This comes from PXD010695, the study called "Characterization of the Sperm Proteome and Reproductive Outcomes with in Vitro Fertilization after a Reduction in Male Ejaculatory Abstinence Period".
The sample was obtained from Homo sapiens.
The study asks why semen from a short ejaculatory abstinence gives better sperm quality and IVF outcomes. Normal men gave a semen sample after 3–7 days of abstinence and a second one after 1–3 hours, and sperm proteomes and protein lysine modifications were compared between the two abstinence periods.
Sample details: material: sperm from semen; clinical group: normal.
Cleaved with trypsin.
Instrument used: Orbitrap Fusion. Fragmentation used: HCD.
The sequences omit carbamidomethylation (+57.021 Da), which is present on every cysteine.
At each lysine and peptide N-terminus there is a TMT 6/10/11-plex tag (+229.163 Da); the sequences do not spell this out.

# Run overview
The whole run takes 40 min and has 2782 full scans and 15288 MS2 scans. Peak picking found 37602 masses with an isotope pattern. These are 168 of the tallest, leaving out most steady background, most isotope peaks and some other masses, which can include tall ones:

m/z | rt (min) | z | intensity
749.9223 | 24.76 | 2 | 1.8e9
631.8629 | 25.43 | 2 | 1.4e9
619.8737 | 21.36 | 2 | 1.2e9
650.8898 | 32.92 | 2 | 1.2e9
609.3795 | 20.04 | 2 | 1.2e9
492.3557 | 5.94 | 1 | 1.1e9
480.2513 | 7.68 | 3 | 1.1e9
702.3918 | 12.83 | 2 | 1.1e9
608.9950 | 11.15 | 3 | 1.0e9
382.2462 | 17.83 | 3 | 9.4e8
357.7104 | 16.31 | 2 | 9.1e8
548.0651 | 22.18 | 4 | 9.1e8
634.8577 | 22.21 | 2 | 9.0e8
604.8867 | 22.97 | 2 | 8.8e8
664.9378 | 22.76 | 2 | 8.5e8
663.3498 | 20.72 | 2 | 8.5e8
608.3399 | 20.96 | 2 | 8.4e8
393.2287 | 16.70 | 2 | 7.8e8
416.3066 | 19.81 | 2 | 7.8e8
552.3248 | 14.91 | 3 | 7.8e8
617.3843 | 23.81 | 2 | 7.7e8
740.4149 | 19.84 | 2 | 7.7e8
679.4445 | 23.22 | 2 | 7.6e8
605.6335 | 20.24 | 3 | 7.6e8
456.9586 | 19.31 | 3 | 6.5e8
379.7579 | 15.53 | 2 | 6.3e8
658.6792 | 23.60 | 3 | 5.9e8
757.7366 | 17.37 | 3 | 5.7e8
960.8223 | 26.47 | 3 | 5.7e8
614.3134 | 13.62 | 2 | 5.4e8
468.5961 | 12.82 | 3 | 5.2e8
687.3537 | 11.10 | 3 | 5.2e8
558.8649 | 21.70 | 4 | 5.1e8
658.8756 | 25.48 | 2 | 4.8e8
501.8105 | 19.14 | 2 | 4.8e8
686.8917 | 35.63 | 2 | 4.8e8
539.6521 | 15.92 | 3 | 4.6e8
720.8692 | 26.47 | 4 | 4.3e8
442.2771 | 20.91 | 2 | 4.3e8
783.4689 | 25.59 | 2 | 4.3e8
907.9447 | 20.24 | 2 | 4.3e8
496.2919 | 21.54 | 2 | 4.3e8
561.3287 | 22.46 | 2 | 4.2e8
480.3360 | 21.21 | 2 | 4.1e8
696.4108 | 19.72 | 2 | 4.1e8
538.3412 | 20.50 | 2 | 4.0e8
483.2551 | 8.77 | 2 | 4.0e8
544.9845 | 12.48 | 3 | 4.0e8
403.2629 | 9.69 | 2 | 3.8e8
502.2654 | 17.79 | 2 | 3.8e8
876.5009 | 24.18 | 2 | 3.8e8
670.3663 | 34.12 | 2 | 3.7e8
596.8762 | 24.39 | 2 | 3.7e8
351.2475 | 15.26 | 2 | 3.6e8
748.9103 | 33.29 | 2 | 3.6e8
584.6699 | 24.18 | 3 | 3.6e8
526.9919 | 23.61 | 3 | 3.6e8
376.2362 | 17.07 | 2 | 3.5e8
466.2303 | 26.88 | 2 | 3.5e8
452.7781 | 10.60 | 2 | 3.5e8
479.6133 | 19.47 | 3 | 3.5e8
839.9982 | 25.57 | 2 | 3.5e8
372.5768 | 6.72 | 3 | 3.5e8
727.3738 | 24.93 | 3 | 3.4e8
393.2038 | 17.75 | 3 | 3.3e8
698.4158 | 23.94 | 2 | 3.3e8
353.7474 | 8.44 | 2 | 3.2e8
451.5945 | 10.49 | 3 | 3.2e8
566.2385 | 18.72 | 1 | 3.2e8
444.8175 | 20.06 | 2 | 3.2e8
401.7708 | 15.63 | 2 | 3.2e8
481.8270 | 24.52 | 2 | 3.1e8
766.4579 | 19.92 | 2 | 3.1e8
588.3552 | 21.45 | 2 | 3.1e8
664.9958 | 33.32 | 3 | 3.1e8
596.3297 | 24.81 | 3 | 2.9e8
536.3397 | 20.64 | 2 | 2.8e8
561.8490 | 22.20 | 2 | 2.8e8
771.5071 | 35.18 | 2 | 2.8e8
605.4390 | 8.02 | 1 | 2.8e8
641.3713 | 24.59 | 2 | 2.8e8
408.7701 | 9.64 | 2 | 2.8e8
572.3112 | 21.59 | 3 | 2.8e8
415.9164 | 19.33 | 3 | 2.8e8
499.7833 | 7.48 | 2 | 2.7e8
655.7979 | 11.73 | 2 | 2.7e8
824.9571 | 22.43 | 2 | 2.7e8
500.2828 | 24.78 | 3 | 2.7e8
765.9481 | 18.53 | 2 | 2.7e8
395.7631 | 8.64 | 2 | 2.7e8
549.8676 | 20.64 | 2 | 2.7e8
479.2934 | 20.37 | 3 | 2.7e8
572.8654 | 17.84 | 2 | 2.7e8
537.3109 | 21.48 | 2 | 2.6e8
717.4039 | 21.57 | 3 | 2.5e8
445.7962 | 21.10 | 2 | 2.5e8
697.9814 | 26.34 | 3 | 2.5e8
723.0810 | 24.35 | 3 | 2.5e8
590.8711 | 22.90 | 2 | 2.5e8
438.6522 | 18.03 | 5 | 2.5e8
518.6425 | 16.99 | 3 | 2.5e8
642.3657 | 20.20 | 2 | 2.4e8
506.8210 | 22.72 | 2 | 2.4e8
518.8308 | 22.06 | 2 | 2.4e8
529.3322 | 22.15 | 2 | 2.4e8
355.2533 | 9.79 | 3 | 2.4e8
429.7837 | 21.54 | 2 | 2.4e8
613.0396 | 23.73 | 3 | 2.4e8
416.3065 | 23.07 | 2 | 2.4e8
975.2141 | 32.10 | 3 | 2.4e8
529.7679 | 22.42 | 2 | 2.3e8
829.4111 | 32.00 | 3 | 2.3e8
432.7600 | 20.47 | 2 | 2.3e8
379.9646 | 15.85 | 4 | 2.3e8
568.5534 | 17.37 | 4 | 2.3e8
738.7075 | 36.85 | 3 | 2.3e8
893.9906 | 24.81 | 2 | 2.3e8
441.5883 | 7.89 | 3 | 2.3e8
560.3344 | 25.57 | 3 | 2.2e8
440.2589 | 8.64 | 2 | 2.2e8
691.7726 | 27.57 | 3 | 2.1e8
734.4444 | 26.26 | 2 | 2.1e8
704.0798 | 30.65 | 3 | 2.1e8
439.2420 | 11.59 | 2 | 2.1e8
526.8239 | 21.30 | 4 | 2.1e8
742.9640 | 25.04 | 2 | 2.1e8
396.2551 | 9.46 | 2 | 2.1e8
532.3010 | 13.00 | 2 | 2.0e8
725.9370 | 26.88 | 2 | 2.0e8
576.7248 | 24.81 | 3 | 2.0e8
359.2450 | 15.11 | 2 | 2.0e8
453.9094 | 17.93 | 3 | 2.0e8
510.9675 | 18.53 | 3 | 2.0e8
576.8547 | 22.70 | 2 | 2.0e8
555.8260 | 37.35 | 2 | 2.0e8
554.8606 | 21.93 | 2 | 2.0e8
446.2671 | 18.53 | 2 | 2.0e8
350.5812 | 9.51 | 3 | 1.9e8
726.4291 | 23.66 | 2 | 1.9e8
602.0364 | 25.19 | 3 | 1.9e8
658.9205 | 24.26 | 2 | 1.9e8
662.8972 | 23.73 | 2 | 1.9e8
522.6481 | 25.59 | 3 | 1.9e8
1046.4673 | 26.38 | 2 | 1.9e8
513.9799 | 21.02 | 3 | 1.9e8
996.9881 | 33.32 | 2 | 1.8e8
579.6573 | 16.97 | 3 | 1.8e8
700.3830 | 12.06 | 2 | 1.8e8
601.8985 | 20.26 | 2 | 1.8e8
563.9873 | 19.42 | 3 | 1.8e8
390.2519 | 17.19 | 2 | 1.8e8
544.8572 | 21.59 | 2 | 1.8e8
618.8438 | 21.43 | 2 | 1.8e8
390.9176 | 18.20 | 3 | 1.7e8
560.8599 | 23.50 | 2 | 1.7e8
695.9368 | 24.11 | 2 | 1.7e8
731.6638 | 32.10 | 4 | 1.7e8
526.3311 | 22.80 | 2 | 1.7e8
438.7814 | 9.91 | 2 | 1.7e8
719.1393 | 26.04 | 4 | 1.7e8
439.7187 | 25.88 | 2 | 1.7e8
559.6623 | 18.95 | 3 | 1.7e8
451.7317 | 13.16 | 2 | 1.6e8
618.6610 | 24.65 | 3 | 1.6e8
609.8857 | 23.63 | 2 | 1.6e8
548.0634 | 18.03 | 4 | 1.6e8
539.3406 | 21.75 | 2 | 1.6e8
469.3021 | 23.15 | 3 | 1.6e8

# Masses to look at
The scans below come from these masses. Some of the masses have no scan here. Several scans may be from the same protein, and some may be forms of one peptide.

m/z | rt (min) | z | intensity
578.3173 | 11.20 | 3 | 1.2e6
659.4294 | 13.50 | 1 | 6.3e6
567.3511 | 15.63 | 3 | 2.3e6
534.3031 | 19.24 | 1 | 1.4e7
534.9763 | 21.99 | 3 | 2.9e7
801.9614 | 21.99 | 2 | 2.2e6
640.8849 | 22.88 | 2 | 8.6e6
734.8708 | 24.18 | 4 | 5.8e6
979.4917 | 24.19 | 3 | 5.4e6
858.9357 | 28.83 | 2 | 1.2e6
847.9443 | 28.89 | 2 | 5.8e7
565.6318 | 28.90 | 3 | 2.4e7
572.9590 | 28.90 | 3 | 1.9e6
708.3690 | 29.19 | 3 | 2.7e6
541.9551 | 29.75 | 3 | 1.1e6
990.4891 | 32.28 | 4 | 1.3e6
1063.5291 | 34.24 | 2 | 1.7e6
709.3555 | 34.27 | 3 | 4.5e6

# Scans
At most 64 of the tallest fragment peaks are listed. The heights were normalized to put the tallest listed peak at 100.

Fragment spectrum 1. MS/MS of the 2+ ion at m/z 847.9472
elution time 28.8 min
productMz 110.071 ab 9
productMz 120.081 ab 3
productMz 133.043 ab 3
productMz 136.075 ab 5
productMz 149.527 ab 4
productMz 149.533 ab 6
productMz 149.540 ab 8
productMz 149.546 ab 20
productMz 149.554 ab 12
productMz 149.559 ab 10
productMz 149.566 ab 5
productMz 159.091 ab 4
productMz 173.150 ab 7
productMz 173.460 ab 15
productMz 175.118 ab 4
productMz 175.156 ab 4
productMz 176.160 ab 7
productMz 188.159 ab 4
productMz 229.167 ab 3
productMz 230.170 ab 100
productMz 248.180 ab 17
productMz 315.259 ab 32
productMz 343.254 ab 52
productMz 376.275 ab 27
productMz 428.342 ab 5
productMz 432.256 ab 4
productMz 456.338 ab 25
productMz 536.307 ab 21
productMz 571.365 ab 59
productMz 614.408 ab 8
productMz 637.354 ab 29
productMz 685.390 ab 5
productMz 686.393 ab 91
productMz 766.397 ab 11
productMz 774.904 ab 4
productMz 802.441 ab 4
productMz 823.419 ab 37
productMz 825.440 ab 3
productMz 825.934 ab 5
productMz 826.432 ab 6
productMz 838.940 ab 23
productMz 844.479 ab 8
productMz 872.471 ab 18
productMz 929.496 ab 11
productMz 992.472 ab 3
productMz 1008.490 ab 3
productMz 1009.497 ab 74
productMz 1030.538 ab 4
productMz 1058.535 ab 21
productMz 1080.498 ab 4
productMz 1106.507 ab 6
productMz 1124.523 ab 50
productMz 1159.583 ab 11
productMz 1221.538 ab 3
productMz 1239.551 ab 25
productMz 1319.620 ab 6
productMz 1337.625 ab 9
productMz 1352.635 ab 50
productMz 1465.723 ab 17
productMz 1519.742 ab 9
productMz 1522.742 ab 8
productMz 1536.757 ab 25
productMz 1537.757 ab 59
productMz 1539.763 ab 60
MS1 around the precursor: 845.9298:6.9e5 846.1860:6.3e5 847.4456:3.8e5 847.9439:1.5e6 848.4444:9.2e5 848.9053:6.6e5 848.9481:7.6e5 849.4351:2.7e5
Assigned peaks:
| m/z | ion |
|---|---|
| 376.275 | y1 +K |
| 536.307 | y2 +C |
| 637.354 | y3 +T |
| 766.397 | y4 +E |
| 823.419 | y5 +G |
| 1009.497 | y6 +W |
| 1124.523 | y7 +D |
| 1239.551 | y8 +D |
| 1352.635 | y9 +L |
| 343.254 | b1 +I |
| 456.338 | b2 +L |
| 571.365 | b3 +D |
| 686.393 | b4 +D |
| 872.471 | b5 +W |
| 929.496 | b6 +G |
| 1058.535 | b7 +E |
| 1159.583 | b8 +T |
| 1319.620 | b9 +C |
| 992.472 | y6-NH3 |
| 1106.507 | y7-H2O |
| 1221.538 | y8-H2O |
| 315.259 | a1 |
| 428.342 | a2 |
| 844.479 | a5 |
| 1030.538 | a7 |
| 838.940 | precursor-H2O++ |
| 133.043 | imm. C(cam) |
| 159.091 | imm. W |
| 230.170 | cleaved tag |
First choice: ILDDWGETCK (very high)

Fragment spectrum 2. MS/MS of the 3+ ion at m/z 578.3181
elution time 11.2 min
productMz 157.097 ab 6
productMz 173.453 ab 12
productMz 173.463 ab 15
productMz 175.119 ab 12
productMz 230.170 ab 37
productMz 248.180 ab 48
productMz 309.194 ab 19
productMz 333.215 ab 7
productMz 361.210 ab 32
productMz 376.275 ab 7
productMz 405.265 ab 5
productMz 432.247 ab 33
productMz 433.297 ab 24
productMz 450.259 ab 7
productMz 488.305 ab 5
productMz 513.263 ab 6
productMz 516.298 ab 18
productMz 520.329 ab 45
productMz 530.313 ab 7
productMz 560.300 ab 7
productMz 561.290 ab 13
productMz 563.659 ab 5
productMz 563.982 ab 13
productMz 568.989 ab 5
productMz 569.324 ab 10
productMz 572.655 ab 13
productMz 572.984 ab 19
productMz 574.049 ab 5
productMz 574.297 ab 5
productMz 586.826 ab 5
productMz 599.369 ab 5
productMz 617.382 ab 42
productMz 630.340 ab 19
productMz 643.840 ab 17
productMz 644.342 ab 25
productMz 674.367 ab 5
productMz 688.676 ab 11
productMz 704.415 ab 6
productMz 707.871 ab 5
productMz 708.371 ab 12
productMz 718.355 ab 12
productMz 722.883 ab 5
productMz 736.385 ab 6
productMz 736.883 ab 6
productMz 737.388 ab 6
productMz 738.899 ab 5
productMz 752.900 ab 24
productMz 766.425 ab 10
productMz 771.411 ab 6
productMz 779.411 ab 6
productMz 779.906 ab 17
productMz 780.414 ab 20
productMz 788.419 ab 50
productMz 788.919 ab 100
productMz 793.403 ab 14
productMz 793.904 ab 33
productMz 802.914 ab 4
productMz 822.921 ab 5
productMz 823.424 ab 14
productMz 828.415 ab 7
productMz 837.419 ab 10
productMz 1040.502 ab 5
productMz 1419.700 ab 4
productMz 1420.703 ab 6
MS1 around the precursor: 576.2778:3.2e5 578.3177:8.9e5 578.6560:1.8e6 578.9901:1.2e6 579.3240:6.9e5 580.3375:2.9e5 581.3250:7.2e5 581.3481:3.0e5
Assigned peaks: -
First choice: unassigned

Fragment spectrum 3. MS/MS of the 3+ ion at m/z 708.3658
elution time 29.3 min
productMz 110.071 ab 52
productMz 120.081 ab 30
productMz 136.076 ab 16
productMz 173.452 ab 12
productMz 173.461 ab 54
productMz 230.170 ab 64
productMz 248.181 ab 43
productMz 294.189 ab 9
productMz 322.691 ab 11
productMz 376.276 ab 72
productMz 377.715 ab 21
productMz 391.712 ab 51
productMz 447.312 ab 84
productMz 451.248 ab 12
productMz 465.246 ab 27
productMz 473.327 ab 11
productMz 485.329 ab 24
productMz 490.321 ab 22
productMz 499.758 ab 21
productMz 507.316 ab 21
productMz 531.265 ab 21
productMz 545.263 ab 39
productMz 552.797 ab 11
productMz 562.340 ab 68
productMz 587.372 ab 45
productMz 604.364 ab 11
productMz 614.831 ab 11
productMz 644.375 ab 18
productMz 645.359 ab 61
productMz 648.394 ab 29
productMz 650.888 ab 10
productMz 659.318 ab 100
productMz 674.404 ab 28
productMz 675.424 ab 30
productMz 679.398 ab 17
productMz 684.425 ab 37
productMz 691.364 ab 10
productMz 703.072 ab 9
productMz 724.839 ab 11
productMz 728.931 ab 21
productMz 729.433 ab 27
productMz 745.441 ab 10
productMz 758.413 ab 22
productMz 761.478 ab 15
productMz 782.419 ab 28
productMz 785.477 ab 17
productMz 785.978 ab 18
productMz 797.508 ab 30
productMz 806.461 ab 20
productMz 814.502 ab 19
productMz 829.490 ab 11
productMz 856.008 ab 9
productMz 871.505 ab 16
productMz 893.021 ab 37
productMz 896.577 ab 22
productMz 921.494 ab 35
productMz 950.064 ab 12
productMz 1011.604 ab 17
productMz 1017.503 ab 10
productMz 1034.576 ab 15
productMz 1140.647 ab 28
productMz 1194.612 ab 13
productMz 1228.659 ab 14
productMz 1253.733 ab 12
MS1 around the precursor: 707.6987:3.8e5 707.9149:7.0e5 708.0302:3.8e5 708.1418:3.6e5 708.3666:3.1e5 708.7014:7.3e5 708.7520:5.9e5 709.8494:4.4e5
Assigned peaks:
| m/z | ion |
|---|---|
| 376.276 | y1 +K |
| 447.312 | y2 +A |
| 562.340 | y3 +N(+0.98) |
| 675.424 | y4 +L |
| 806.461 | y5 +M |
| 921.494 | y6 +D |
| 1034.576 | y7 +I |
| 1194.612 | y8 +C |
| 485.329 | b3 +AAL |
| 645.359 | b4 +C |
| 782.419 | b5 +H |
| 391.712 | b5++ |
| 465.246 | b6++ +F |
| 545.263 | b7++ +C |
| 659.318 | b9++ +ID |
| 724.839 | b10++ +M |
| 110.071 | imm. H |
| 120.081 | imm. F |
| 230.170 | cleaved tag |
First choice: AALCHFCIDMLN(+0.98)AK (very high)

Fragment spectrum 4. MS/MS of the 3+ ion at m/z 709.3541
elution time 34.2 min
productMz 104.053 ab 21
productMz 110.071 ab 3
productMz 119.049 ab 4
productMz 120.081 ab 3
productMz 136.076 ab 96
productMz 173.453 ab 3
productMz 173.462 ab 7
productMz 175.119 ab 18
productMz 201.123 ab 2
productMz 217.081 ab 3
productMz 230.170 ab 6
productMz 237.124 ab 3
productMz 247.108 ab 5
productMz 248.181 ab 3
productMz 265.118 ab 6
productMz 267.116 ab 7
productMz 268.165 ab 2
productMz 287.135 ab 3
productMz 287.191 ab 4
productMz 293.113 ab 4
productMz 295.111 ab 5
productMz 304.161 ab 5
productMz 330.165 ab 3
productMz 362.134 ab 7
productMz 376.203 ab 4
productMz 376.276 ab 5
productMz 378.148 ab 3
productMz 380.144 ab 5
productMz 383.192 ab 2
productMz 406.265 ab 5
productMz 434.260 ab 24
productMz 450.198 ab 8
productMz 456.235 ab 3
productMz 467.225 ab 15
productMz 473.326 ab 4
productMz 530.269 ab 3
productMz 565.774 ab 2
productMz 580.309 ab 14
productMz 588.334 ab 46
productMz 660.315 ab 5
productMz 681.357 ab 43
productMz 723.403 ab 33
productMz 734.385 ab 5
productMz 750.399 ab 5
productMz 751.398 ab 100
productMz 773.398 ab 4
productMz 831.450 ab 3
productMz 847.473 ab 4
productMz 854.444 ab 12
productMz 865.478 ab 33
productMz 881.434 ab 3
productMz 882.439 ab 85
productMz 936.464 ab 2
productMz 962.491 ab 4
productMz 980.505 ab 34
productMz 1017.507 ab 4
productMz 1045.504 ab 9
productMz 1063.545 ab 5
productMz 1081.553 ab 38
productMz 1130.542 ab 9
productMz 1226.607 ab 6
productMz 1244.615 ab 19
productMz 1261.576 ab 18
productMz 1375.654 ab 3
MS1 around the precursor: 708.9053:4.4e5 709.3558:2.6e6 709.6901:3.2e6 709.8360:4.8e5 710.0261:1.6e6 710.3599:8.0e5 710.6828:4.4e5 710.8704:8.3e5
Assigned peaks:
| m/z | ion |
|---|---|
| 175.119 | y1 +R |
| 304.161 | y2 +E |
| 467.225 | y3 +Y |
| 580.309 | y4 +I |
| 681.357 | y5 +T |
| 865.478 | y7 +LA |
| 980.505 | y8 +D |
| 1081.553 | y9 +T |
| 1244.615 | y10 +Y |
| 1375.654 | y11 +M |
| 287.191 | b1 +G |
| 434.260 | b2 +F |
| 588.334 | b4 +PG |
| 751.398 | b5 +Y |
| 882.439 | b6 +M |
| 1045.504 | b7 +Y |
| 1261.576 | b9 +TD |
| 287.135 | y2-NH3 |
| 450.198 | y3-NH3 |
| 734.385 | y6-H2O |
| 847.473 | y7-H2O |
| 962.491 | y8-H2O |
| 1063.545 | y9-H2O |
| 1226.607 | y10-H2O |
| 406.265 | a2 |
| 723.403 | a5 |
| 854.444 | a6 |
| 1017.507 | a7 |
| 217.081 | internal TD |
| 237.124 | internal YT-CO |
| 247.108 | internal YT-H2O |
| 265.118 | internal YT |
| 267.116 | internal YM-CO |
| 293.113 | internal YE |
| 295.111 | internal YM |
| 330.165 | internal TDL |
| 362.134 | internal YTD-H2O |
| 380.144 | internal YTD |
| 104.053 | imm. M |
| 120.081 | imm. F |
| 136.076 | imm. Y |
| 230.170 | cleaved tag |
First choice: GFPGYMYTDLATIYER (very high)

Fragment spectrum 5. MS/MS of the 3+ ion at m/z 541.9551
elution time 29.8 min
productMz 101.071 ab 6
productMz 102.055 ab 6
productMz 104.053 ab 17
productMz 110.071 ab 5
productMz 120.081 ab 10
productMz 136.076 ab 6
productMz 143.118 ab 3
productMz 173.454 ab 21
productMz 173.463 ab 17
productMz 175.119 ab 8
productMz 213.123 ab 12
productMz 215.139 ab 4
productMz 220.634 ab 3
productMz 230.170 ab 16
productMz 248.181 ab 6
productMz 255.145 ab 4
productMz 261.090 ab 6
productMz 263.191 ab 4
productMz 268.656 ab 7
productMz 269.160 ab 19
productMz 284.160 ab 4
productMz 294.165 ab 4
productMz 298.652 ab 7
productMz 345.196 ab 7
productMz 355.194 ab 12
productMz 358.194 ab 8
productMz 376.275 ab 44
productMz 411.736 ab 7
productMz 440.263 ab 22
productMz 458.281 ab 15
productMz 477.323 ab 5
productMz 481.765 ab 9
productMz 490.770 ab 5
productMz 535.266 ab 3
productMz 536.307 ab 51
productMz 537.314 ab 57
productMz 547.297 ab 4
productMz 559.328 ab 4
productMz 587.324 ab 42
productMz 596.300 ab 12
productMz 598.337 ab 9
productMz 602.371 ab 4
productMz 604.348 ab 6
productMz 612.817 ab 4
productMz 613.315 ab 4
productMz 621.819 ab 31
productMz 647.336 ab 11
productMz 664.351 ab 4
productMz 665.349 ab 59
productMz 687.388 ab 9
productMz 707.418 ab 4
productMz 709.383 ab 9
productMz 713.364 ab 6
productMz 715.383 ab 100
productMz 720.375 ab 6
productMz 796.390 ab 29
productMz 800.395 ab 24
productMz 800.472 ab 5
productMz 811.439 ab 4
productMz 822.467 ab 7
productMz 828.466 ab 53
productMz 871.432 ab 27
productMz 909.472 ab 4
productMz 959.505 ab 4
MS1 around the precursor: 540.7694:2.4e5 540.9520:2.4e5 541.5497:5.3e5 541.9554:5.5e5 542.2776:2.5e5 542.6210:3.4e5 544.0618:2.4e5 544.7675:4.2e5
Assigned peaks:
| m/z | ion |
|---|---|
| 376.275 | y1 +K |
| 536.307 | y2 +C |
| 268.656 | y2++ |
| 665.349 | y3 +E |
| 796.390 | y4 +M |
| 909.472 | y5 +L |
| 345.196 | b1 +D |
| 458.281 | b2 +L |
| 587.324 | b3 +E |
| 715.383 | b4 +Q |
| 828.466 | b5 +L |
| 959.505 | b6 +M |
| 647.336 | y3-H2O |
| 811.439 | b5-NH3 |
| 559.328 | a3 |
| 687.388 | a4 |
| 800.472 | a5 |
| 261.090 | internal ME |
| 101.071 | imm. Q |
| 102.055 | imm. E |
| 104.053 | imm. M |
| 230.170 | cleaved tag |
First choice: DLEQLMECK (very high)
Likely co-fragmented peptide: DNHLLGTFDLTGIPPAPR, 4+, precursor 541.55. Ions: y1 175.119, y4 440.263, y5 537.314, b3 596.300, y7 707.418, b4 709.383, b5 822.467

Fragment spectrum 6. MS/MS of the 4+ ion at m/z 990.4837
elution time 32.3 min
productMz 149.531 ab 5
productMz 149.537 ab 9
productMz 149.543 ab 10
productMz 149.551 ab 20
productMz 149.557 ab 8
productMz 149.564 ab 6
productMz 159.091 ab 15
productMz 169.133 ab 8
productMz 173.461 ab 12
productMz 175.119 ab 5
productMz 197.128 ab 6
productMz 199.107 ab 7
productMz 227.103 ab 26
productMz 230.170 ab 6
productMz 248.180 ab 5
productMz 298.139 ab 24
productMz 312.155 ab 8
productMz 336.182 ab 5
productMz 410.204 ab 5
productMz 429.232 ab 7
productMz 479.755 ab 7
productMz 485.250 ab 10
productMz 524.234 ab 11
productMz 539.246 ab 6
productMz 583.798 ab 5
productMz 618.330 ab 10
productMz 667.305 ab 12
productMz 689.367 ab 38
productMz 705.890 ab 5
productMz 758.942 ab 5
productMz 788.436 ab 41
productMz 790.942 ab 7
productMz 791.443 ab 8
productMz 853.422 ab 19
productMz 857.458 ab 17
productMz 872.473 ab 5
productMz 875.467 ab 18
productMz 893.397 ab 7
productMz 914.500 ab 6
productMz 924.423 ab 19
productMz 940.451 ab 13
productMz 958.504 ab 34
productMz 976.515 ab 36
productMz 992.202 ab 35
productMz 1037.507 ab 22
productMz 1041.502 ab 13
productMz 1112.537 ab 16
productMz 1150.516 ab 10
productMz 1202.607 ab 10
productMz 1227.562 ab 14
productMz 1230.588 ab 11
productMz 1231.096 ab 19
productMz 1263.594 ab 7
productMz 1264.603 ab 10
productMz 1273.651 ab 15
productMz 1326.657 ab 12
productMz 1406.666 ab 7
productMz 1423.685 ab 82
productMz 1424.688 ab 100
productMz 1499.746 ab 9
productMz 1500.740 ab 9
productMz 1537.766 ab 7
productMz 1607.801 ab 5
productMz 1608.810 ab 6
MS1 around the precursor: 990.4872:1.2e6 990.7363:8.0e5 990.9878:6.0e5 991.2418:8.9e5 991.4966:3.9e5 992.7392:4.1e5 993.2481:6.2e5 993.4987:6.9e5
Assigned peaks:
| m/z | ion |
|---|---|
| 175.119 | y1 +R |
| 485.250 | y3 +FY |
| 853.422 | y7 |
| 940.451 | y8 +S |
| 1041.502 | y9 +T |
| 1112.537 | y10 +A |
| 1227.562 | y11 +D |
| 1423.685 | y13 +PV |
| 1607.801 | y15 +AI |
| 1230.588 | y22++ |
| 618.330 | b4 |
| 689.367 | b5 +A |
| 788.436 | b6 +V |
| 875.467 | b7 +S |
| 976.515 | b8 +T |
| 1202.607 | b10 +PE |
| 1273.651 | b11 +A |
| 1499.746 | b13 +PE |
| 1406.666 | y13-NH3 |
| 857.458 | b7-H2O |
| 958.504 | b8-H2O |
| 169.133 | internal PV-CO |
| 197.128 | internal PV |
| 199.107 | internal TP |
| 227.103 | internal PE |
| 298.139 | internal PEA |
| 312.155 | internal PVD |
| 410.204 | internal PPSQ |
| 524.234 | internal PEAPE |
| 539.246 | internal PPSQE |
| 667.305 | internal PPSQEQ |
| 159.091 | imm. W |
| 230.170 | cleaved tag |
| 1231.096 | y22++ 13C |
| 1424.688 | y13 13C |
| 1500.740 | b13 13C |
| 1608.810 | y15 13C |
First choice: EASTAVSTPEAPEPPSQEQWAIPVDATSPVGDFYR (very high)

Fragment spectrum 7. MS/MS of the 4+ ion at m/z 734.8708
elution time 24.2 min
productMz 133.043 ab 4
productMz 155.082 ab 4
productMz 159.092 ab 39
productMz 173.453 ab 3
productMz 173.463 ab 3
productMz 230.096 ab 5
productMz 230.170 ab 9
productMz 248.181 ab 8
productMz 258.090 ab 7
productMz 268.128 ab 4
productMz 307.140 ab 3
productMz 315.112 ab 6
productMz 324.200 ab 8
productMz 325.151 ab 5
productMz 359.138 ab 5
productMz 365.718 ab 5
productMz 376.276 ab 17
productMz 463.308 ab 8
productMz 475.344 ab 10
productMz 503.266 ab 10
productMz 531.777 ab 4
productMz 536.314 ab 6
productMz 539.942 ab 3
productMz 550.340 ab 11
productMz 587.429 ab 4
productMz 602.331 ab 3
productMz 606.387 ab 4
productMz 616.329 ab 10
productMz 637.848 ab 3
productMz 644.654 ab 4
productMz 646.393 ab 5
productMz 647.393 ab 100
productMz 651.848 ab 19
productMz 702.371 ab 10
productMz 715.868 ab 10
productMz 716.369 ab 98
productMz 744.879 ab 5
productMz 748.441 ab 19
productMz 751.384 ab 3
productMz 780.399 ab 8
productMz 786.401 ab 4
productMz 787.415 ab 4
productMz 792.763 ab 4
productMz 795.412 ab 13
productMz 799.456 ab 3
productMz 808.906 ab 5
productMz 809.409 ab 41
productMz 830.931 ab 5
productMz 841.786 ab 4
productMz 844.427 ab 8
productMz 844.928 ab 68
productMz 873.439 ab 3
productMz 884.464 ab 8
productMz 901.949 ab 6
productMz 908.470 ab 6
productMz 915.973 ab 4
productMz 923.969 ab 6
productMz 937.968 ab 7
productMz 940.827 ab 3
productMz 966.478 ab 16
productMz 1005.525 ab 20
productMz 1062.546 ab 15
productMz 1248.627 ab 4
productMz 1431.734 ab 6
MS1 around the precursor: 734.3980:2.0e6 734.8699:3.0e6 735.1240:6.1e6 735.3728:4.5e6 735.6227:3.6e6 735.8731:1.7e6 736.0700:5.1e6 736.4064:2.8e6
Assigned peaks:
| m/z | ion |
|---|---|
| 376.276 | y1 +K |
| 463.308 | y2 +S |
| 550.340 | y3 +S |
| 647.393 | y4 +P |
| 324.200 | y4++ |
| 748.441 | y5 +T |
| 908.470 | y6 +C |
| 1005.525 | y7 +P |
| 503.266 | y7++ |
| 1062.546 | y8 +G |
| 531.777 | y8++ |
| 1248.627 | y9 +W |
| 587.429 | b1 +K |
| 536.314 | b7++ |
| 616.329 | b8++ +C |
| 651.848 | b9++ +A |
| 1431.734 | b10 +E |
| 716.369 | b10++ |
| 809.409 | b11++ +W |
| 844.928 | b12++ +A |
| 937.968 | b13++ +W |
| 966.478 | b14++ +G |
| 365.718 | y5-H2O++ |
| 155.082 | internal GP |
| 230.096 | internal PC-CO |
| 258.090 | internal PC |
| 315.112 | internal GPC |
| 359.138 | internal PCT |
| 133.043 | imm. C(cam) |
| 159.092 | imm. W |
| 230.170 | cleaved tag |
First choice: KGGPGSECAEWAWGPCTPSSK (very high)

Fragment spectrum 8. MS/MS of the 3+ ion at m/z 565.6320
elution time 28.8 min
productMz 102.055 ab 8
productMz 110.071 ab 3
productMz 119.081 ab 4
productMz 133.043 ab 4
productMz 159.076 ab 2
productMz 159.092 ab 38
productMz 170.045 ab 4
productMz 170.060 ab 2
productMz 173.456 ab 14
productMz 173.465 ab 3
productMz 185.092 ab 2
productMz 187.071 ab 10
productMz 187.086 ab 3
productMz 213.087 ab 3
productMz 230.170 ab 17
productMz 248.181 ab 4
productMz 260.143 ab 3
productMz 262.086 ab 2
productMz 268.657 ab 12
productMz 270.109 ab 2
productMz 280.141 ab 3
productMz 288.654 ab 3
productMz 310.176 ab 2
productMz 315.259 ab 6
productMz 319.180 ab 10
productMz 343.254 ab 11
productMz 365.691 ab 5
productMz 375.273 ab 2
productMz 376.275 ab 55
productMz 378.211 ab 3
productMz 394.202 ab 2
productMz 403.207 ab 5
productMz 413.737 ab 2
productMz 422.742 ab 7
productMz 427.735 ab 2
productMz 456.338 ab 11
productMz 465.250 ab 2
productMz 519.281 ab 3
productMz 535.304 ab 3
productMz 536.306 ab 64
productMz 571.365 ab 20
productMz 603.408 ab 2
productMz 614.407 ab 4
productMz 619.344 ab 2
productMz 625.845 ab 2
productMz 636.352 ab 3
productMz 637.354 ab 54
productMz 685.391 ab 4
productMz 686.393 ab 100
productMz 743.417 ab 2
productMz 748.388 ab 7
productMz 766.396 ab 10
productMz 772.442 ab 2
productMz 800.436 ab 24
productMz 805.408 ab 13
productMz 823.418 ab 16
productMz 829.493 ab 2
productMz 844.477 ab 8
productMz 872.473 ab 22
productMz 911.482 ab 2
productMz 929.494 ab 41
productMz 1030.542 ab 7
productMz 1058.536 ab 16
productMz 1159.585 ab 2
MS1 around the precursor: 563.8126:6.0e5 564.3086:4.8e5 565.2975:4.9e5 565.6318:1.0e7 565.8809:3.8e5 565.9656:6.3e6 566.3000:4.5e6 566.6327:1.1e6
The same neutral mass as scan 1, in a different charge state and at about the same time. The peaks in common include scan 1's b6, b7, b8, y1, y2, y3, y4 and y5.
Assigned peaks:
| m/z | ion |
|---|---|
| 376.275 | y1 +K |
| 536.306 | y2 +C |
| 268.657 | y2++ |
| 637.354 | y3 +T |
| 319.180 | y3++ |
| 766.396 | y4 +E |
| 823.418 | y5 +G |
| 343.254 | b1 +I |
| 456.338 | b2 +L |
| 571.365 | b3 +D |
| 686.393 | b4 +D |
| 872.473 | b5 +W |
| 929.494 | b6 +G |
| 1058.536 | b7 +E |
| 1159.585 | b8 +T |
| 519.281 | y2-NH3 |
| 260.143 | y2-NH3++ |
| 619.344 | y3-H2O |
| 310.176 | y3-H2O++ |
| 748.388 | y4-H2O |
| 805.408 | y5-H2O |
| 403.207 | y5-H2O++ |
| 911.482 | b6-H2O |
| 315.259 | a1 |
| 844.477 | a5 |
| 1030.542 | a7 |
| 159.076 | internal GE-CO |
| 187.071 | internal GE |
| 262.086 | internal TC |
| 102.055 | imm. E |
| 133.043 | imm. C(cam) |
| 159.092 | imm. W |
| 230.170 | cleaved tag |
First choice: ILDDWGETCK (very high)

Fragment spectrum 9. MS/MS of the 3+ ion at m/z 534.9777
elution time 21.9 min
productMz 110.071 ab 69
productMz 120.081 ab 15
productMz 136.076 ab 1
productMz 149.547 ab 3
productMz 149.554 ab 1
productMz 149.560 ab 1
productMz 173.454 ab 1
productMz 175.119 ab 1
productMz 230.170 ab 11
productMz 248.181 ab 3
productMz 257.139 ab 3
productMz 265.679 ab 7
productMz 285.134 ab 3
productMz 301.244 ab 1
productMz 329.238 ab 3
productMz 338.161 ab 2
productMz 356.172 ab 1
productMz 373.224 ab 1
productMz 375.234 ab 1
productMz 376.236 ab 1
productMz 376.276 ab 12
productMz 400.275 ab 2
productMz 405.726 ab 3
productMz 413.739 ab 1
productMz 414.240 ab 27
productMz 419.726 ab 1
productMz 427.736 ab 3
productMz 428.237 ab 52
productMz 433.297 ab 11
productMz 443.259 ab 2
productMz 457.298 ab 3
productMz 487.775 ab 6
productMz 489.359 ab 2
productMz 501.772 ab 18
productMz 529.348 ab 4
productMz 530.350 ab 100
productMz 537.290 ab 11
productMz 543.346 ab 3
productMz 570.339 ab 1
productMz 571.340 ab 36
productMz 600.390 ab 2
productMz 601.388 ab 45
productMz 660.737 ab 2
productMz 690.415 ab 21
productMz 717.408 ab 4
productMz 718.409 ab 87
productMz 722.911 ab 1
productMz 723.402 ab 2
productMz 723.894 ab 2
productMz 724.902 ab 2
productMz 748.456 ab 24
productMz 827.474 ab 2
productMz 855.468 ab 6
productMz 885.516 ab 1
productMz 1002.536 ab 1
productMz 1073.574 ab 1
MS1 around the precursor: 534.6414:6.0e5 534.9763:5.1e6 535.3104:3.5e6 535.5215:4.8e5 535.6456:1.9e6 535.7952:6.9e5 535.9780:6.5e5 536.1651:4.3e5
Assigned peaks:
| m/z | ion |
|---|---|
| 376.276 | y1 +K |
| 433.297 | y2 +G |
| 530.350 | y3 +P |
| 265.679 | y3++ |
| 601.388 | y4 +A |
| 748.456 | y5 +F |
| 885.516 | y6 +H |
| 443.259 | y6++ |
| 329.238 | b1 +V |
| 400.275 | b2 +A |
| 457.298 | b3 +G |
| 571.340 | b4 +N |
| 718.409 | b5 +F |
| 855.468 | b6 +H |
| 428.237 | b6++ |
| 1002.536 | b7 +F |
| 501.772 | b7++ |
| 1073.574 | b8 +A |
| 537.290 | b8++ |
| 419.726 | b6-NH3++ |
| 301.244 | a1 |
| 543.346 | a4 |
| 690.415 | a5 |
| 827.474 | a6 |
| 257.139 | internal FH-CO |
| 285.134 | internal FH |
| 356.172 | internal HFA |
| 110.071 | imm. H |
| 120.081 | imm. F |
| 230.170 | cleaved tag |
First choice: VAGNFHFAPGK (very high)

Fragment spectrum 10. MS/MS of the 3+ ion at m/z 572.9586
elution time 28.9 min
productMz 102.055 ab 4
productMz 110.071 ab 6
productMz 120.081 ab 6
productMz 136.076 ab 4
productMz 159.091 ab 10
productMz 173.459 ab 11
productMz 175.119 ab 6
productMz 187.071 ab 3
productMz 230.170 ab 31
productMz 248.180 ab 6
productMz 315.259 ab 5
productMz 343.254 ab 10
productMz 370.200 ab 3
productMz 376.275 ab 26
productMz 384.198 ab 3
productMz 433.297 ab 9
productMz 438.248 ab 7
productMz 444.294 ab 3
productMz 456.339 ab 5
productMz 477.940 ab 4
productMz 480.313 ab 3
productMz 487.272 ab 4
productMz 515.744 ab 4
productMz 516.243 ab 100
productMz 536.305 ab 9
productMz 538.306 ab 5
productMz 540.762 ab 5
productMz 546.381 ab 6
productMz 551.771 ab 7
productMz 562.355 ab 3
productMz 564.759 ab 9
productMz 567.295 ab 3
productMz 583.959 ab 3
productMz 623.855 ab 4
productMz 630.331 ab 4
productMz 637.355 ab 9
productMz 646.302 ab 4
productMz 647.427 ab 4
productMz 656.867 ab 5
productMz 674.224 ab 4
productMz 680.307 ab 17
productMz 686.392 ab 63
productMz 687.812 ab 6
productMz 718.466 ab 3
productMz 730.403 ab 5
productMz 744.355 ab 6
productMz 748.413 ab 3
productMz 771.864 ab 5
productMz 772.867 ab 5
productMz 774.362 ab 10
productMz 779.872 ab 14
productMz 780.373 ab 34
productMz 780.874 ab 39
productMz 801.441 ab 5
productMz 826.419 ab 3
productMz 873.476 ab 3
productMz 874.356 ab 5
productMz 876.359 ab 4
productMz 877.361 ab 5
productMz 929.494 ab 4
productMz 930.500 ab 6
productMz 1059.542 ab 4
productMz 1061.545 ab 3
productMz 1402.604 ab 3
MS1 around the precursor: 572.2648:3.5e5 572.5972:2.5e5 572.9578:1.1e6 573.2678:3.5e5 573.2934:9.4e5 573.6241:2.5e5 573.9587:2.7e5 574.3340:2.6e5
Compared with scan 1, this peptide measures about 21.97 Da heavier. Recurring here: that scan's b1, b2, b4, b6, y1, y2 and y3.
Assigned peaks:
| m/z | ion |
|---|---|
| 376.275 | y1 +K |
| 536.305 | y2 +C |
| 637.355 | y3 +T |
| 516.243 | y6++ +WGE(+21.98) |
| 687.812 | y9++ +LDD |
| 343.254 | b1 +I |
| 456.339 | b2 +L |
| 686.392 | b4 +DD |
| 929.494 | b6 +WG |
| 315.259 | a1 |
| 159.091 | imm. W |
| 230.170 | cleaved tag |
First choice: ILDDWGETCK, carrying a sodium ion in place of a proton (+21.982 Da) at an undetermined site (high)

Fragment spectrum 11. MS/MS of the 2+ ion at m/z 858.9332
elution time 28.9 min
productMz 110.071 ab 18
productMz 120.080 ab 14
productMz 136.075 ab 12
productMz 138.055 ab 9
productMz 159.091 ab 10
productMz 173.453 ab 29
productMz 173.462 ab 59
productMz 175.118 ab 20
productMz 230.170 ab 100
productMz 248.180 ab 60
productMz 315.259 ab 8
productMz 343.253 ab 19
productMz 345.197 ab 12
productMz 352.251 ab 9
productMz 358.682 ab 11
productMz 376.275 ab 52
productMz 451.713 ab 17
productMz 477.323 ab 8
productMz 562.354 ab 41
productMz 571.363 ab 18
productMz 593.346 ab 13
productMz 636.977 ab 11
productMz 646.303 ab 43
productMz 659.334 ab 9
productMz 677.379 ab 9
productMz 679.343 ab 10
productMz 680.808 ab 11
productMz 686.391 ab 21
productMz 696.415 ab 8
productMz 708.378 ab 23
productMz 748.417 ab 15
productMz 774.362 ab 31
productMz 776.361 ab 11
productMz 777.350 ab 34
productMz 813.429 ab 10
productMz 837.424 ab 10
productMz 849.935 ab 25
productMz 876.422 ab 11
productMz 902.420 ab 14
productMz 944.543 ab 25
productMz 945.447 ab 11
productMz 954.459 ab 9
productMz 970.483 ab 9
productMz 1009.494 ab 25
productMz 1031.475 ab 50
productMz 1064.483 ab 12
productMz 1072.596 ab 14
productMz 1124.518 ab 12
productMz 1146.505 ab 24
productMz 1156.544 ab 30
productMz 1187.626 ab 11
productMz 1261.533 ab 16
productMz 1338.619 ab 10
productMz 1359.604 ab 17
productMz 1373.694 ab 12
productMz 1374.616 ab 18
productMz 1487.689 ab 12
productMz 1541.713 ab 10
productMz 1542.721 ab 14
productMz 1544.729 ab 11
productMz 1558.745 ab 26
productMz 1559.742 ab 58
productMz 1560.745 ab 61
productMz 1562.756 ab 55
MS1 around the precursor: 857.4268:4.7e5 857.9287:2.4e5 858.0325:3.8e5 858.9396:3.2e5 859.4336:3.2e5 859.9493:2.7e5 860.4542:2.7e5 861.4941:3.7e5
The same neutral mass as scan 10, at another charge and at about the same time. Shared peaks include that scan's b1, b4 and y1.
Assigned peaks:
| m/z | ion |
|---|---|
| 376.275 | y1 +K |
| 1031.475 | y6 |
| 1146.505 | y7 +D |
| 1261.533 | y8 +D |
| 1374.616 | y9 +L |
| 343.253 | b1 +I |
| 571.363 | b3 +LD |
| 686.391 | b4 +D |
| 315.259 | a1 |
| 849.935 | precursor-H2O++ |
| 159.091 | imm. W |
| 230.170 | cleaved tag |
First choice: ILDDWGETCK, carrying a sodium ion in place of a proton (+21.982 Da) at an undetermined site (high)

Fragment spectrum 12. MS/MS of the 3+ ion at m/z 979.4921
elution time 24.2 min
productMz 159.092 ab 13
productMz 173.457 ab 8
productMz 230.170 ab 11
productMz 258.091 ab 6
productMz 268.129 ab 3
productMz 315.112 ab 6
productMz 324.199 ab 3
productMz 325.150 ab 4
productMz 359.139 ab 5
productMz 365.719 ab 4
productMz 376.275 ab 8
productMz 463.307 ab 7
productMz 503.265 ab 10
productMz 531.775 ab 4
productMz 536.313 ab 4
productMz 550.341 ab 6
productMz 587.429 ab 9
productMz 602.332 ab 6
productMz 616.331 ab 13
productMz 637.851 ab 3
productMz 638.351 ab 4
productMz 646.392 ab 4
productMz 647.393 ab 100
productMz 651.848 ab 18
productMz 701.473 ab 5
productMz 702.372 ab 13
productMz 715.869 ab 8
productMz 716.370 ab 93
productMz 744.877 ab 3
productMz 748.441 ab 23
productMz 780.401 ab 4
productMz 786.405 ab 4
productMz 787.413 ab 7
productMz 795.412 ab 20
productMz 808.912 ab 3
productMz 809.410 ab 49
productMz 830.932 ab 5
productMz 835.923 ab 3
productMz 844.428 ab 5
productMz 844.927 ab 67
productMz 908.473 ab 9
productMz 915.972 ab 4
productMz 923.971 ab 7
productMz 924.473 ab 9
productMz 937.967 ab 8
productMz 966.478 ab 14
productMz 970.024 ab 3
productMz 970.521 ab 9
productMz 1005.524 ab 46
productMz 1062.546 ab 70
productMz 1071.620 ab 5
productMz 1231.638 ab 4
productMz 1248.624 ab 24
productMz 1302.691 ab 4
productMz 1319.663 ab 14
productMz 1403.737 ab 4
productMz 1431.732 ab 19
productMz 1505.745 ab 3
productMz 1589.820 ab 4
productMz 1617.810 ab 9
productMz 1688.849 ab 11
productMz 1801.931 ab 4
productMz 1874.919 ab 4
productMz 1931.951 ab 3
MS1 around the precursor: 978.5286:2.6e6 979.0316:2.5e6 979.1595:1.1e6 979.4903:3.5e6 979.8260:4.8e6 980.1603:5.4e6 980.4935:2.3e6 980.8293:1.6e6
Same neutral mass as scan 7, in a different charge state and at about the same time. Shared peaks include that scan's y4++, y5, y6, y7, y7++, y8, y8++ and y9.
Assigned peaks:
| m/z | ion |
|---|---|
| 376.275 | y1 +K |
| 463.307 | y2 +S |
| 550.341 | y3 +S |
| 647.393 | y4 +P |
| 324.199 | y4++ |
| 748.441 | y5 +T |
| 908.473 | y6 +C |
| 1005.524 | y7 +P |
| 503.265 | y7++ |
| 1062.546 | y8 +G |
| 531.775 | y8++ |
| 1248.624 | y9 +W |
| 1319.663 | y10 +A |
| 1505.745 | y11 +W |
| 587.429 | b1 +K |
| 701.473 | b3 +GG |
| 1071.620 | b7 |
| 536.313 | b7++ |
| 616.331 | b8++ +C |
| 1302.691 | b9 +A |
| 651.848 | b9++ |
| 1431.732 | b10 +E |
| 716.370 | b10++ |
| 1617.810 | b11 +W |
| 809.410 | b11++ |
| 1688.849 | b12 +A |
| 844.927 | b12++ |
| 1874.919 | b13 +W |
| 937.967 | b13++ |
| 1931.951 | b14 +G |
| 966.478 | b14++ |
| 365.719 | y5-H2O++ |
| 835.923 | b12-H2O++ |
| 1403.737 | a10 |
| 1589.820 | a11 |
| 258.091 | internal PC |
| 315.112 | internal GPC |
| 359.139 | internal PCT |
| 159.092 | imm. W |
| 230.170 | cleaved tag |
First choice: KGGPGSECAEWAWGPCTPSSK (very high)

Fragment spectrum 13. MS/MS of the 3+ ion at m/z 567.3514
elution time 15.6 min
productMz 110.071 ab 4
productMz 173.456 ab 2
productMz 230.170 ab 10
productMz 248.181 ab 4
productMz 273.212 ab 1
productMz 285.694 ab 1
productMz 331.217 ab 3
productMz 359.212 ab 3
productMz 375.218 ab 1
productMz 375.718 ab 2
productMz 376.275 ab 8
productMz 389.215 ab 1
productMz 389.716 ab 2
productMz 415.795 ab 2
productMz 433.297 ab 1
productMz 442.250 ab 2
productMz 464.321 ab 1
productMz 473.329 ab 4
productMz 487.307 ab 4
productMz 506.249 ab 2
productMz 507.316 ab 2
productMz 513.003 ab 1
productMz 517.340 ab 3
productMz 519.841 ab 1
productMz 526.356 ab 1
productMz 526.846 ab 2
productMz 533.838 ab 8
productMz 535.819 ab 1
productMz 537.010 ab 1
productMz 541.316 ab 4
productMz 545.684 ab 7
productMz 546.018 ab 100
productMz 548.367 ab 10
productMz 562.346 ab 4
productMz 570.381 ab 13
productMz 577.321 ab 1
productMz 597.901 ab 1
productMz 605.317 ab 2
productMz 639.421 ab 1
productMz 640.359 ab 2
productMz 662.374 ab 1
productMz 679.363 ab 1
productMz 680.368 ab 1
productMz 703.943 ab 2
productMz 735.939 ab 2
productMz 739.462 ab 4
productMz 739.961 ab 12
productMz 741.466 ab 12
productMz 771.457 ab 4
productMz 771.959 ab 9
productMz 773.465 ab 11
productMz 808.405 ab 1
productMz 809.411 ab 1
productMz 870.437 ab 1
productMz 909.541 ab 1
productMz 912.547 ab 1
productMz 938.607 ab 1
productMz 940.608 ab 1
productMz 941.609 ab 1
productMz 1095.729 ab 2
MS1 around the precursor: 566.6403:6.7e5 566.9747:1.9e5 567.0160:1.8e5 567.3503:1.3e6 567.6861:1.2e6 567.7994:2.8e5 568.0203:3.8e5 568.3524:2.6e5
Assigned peaks:
| m/z | ion |
|---|---|
| 376.275 | y1 +K |
| 473.329 | y2 +P |
| 570.381 | y3 +P |
| 285.694 | y3++ |
| 464.321 | y4++ +K |
| 1095.729 | y6 +PA |
| 548.367 | y6++ |
| 597.901 | y7++ +V |
| 359.212 | b1 +E |
| 506.249 | b2 +M(+15.99) |
| 605.317 | b3 +V |
| 442.250 | b2-CH4SO |
| 541.316 | b3-CH4SO |
| 331.217 | a1 |
| 577.321 | a3 |
| 546.018 | precursor-CH4SO+++ |
| 230.170 | cleaved tag |
First choice: EM(+15.99)VPAKPPK (very high)

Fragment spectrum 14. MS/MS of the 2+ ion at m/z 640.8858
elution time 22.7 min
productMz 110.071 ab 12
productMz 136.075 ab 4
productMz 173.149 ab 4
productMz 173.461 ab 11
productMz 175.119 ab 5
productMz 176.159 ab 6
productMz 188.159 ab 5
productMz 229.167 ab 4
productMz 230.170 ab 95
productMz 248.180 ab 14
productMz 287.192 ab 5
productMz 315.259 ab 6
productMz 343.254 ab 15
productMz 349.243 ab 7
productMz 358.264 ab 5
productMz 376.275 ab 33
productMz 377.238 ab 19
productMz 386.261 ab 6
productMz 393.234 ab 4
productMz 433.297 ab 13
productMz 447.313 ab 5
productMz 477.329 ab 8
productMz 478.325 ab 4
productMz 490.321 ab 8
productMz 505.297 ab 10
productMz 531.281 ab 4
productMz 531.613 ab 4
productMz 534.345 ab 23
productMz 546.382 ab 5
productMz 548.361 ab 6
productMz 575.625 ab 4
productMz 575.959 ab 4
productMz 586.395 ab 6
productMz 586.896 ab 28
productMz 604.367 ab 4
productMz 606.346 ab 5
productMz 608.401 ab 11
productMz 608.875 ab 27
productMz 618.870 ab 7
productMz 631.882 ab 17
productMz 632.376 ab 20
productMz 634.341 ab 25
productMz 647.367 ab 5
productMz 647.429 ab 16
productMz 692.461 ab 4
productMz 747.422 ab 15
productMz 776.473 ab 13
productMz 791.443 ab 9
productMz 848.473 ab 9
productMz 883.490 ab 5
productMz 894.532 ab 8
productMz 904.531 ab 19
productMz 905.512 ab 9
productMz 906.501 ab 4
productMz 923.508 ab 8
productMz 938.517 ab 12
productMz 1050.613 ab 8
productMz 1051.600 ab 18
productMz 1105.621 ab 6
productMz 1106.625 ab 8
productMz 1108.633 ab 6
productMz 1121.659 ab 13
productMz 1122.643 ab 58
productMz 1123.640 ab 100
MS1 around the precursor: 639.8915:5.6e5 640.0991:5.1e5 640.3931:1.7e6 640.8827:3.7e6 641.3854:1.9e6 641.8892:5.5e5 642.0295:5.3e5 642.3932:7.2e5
Assigned peaks:
| m/z | ion |
|---|---|
| 376.275 | y1 +K |
| 433.297 | y2 +G |
| 534.345 | y3 +T |
| 647.429 | y4 +I |
| 776.473 | y5 +E |
| 904.531 | y6 +Q |
| 377.238 | b1 +F |
| 505.297 | b2 +Q |
| 634.341 | b3 +E |
| 747.422 | b4 +I |
| 848.473 | b5 +T |
| 358.264 | y1-H2O |
| 349.243 | a1 |
| 606.346 | a3 |
| 631.882 | precursor-H2O++ |
| 632.376 | precursor-NH3++ |
| 230.170 | cleaved tag |
First choice: FQEITGK (high)

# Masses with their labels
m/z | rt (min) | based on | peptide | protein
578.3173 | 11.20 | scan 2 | no label | -
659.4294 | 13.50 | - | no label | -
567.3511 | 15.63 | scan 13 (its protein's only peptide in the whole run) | EM(+15.99)VPAKPPK | ILVBL (rests on one peptide)
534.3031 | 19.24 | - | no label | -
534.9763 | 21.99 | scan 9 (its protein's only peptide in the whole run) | VAGNFHFAPGK | ERGIC3 (rests on one peptide)
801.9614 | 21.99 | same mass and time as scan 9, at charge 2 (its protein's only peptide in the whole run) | VAGNFHFAPGK | ERGIC3 (rests on one peptide)
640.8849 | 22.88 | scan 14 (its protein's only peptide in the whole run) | FQEITGK | HBS1L (rests on one peptide)
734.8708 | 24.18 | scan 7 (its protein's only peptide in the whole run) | KGGPGSECAEWAWGPCTPSSK | MDK (rests on one peptide)
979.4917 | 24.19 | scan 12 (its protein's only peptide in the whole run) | KGGPGSECAEWAWGPCTPSSK | MDK (rests on one peptide)
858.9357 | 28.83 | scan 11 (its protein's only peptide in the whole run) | ILDDWGETCK plus a sodium ion in place of a proton (+21.982 Da), site not determined | MANF (rests on one peptide)
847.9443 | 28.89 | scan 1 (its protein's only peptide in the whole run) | ILDDWGETCK | MANF (rests on one peptide)
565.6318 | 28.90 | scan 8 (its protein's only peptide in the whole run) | ILDDWGETCK | MANF (rests on one peptide)
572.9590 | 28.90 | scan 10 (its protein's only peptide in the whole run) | ILDDWGETCK + a sodium ion in place of a proton (+21.982 Da) (site open) | MANF (rests on one peptide)
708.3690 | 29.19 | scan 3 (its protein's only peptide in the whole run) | AALCHFCIDMLN(+0.98)AK | NAPA (rests on one peptide)
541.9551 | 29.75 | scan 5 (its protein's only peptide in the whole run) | DLEQLMECK | IFT81 (rests on one peptide)
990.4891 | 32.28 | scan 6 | EASTAVSTPEAPEPPSQEQWAIPVDATSPVGDFYR | SKIC2
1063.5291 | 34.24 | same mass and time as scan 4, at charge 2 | GFPGYMYTDLATIYER | ATP6V1B2 (or a close relative)
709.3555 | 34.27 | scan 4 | GFPGYMYTDLATIYER | ATP6V1B2 (or a close relative)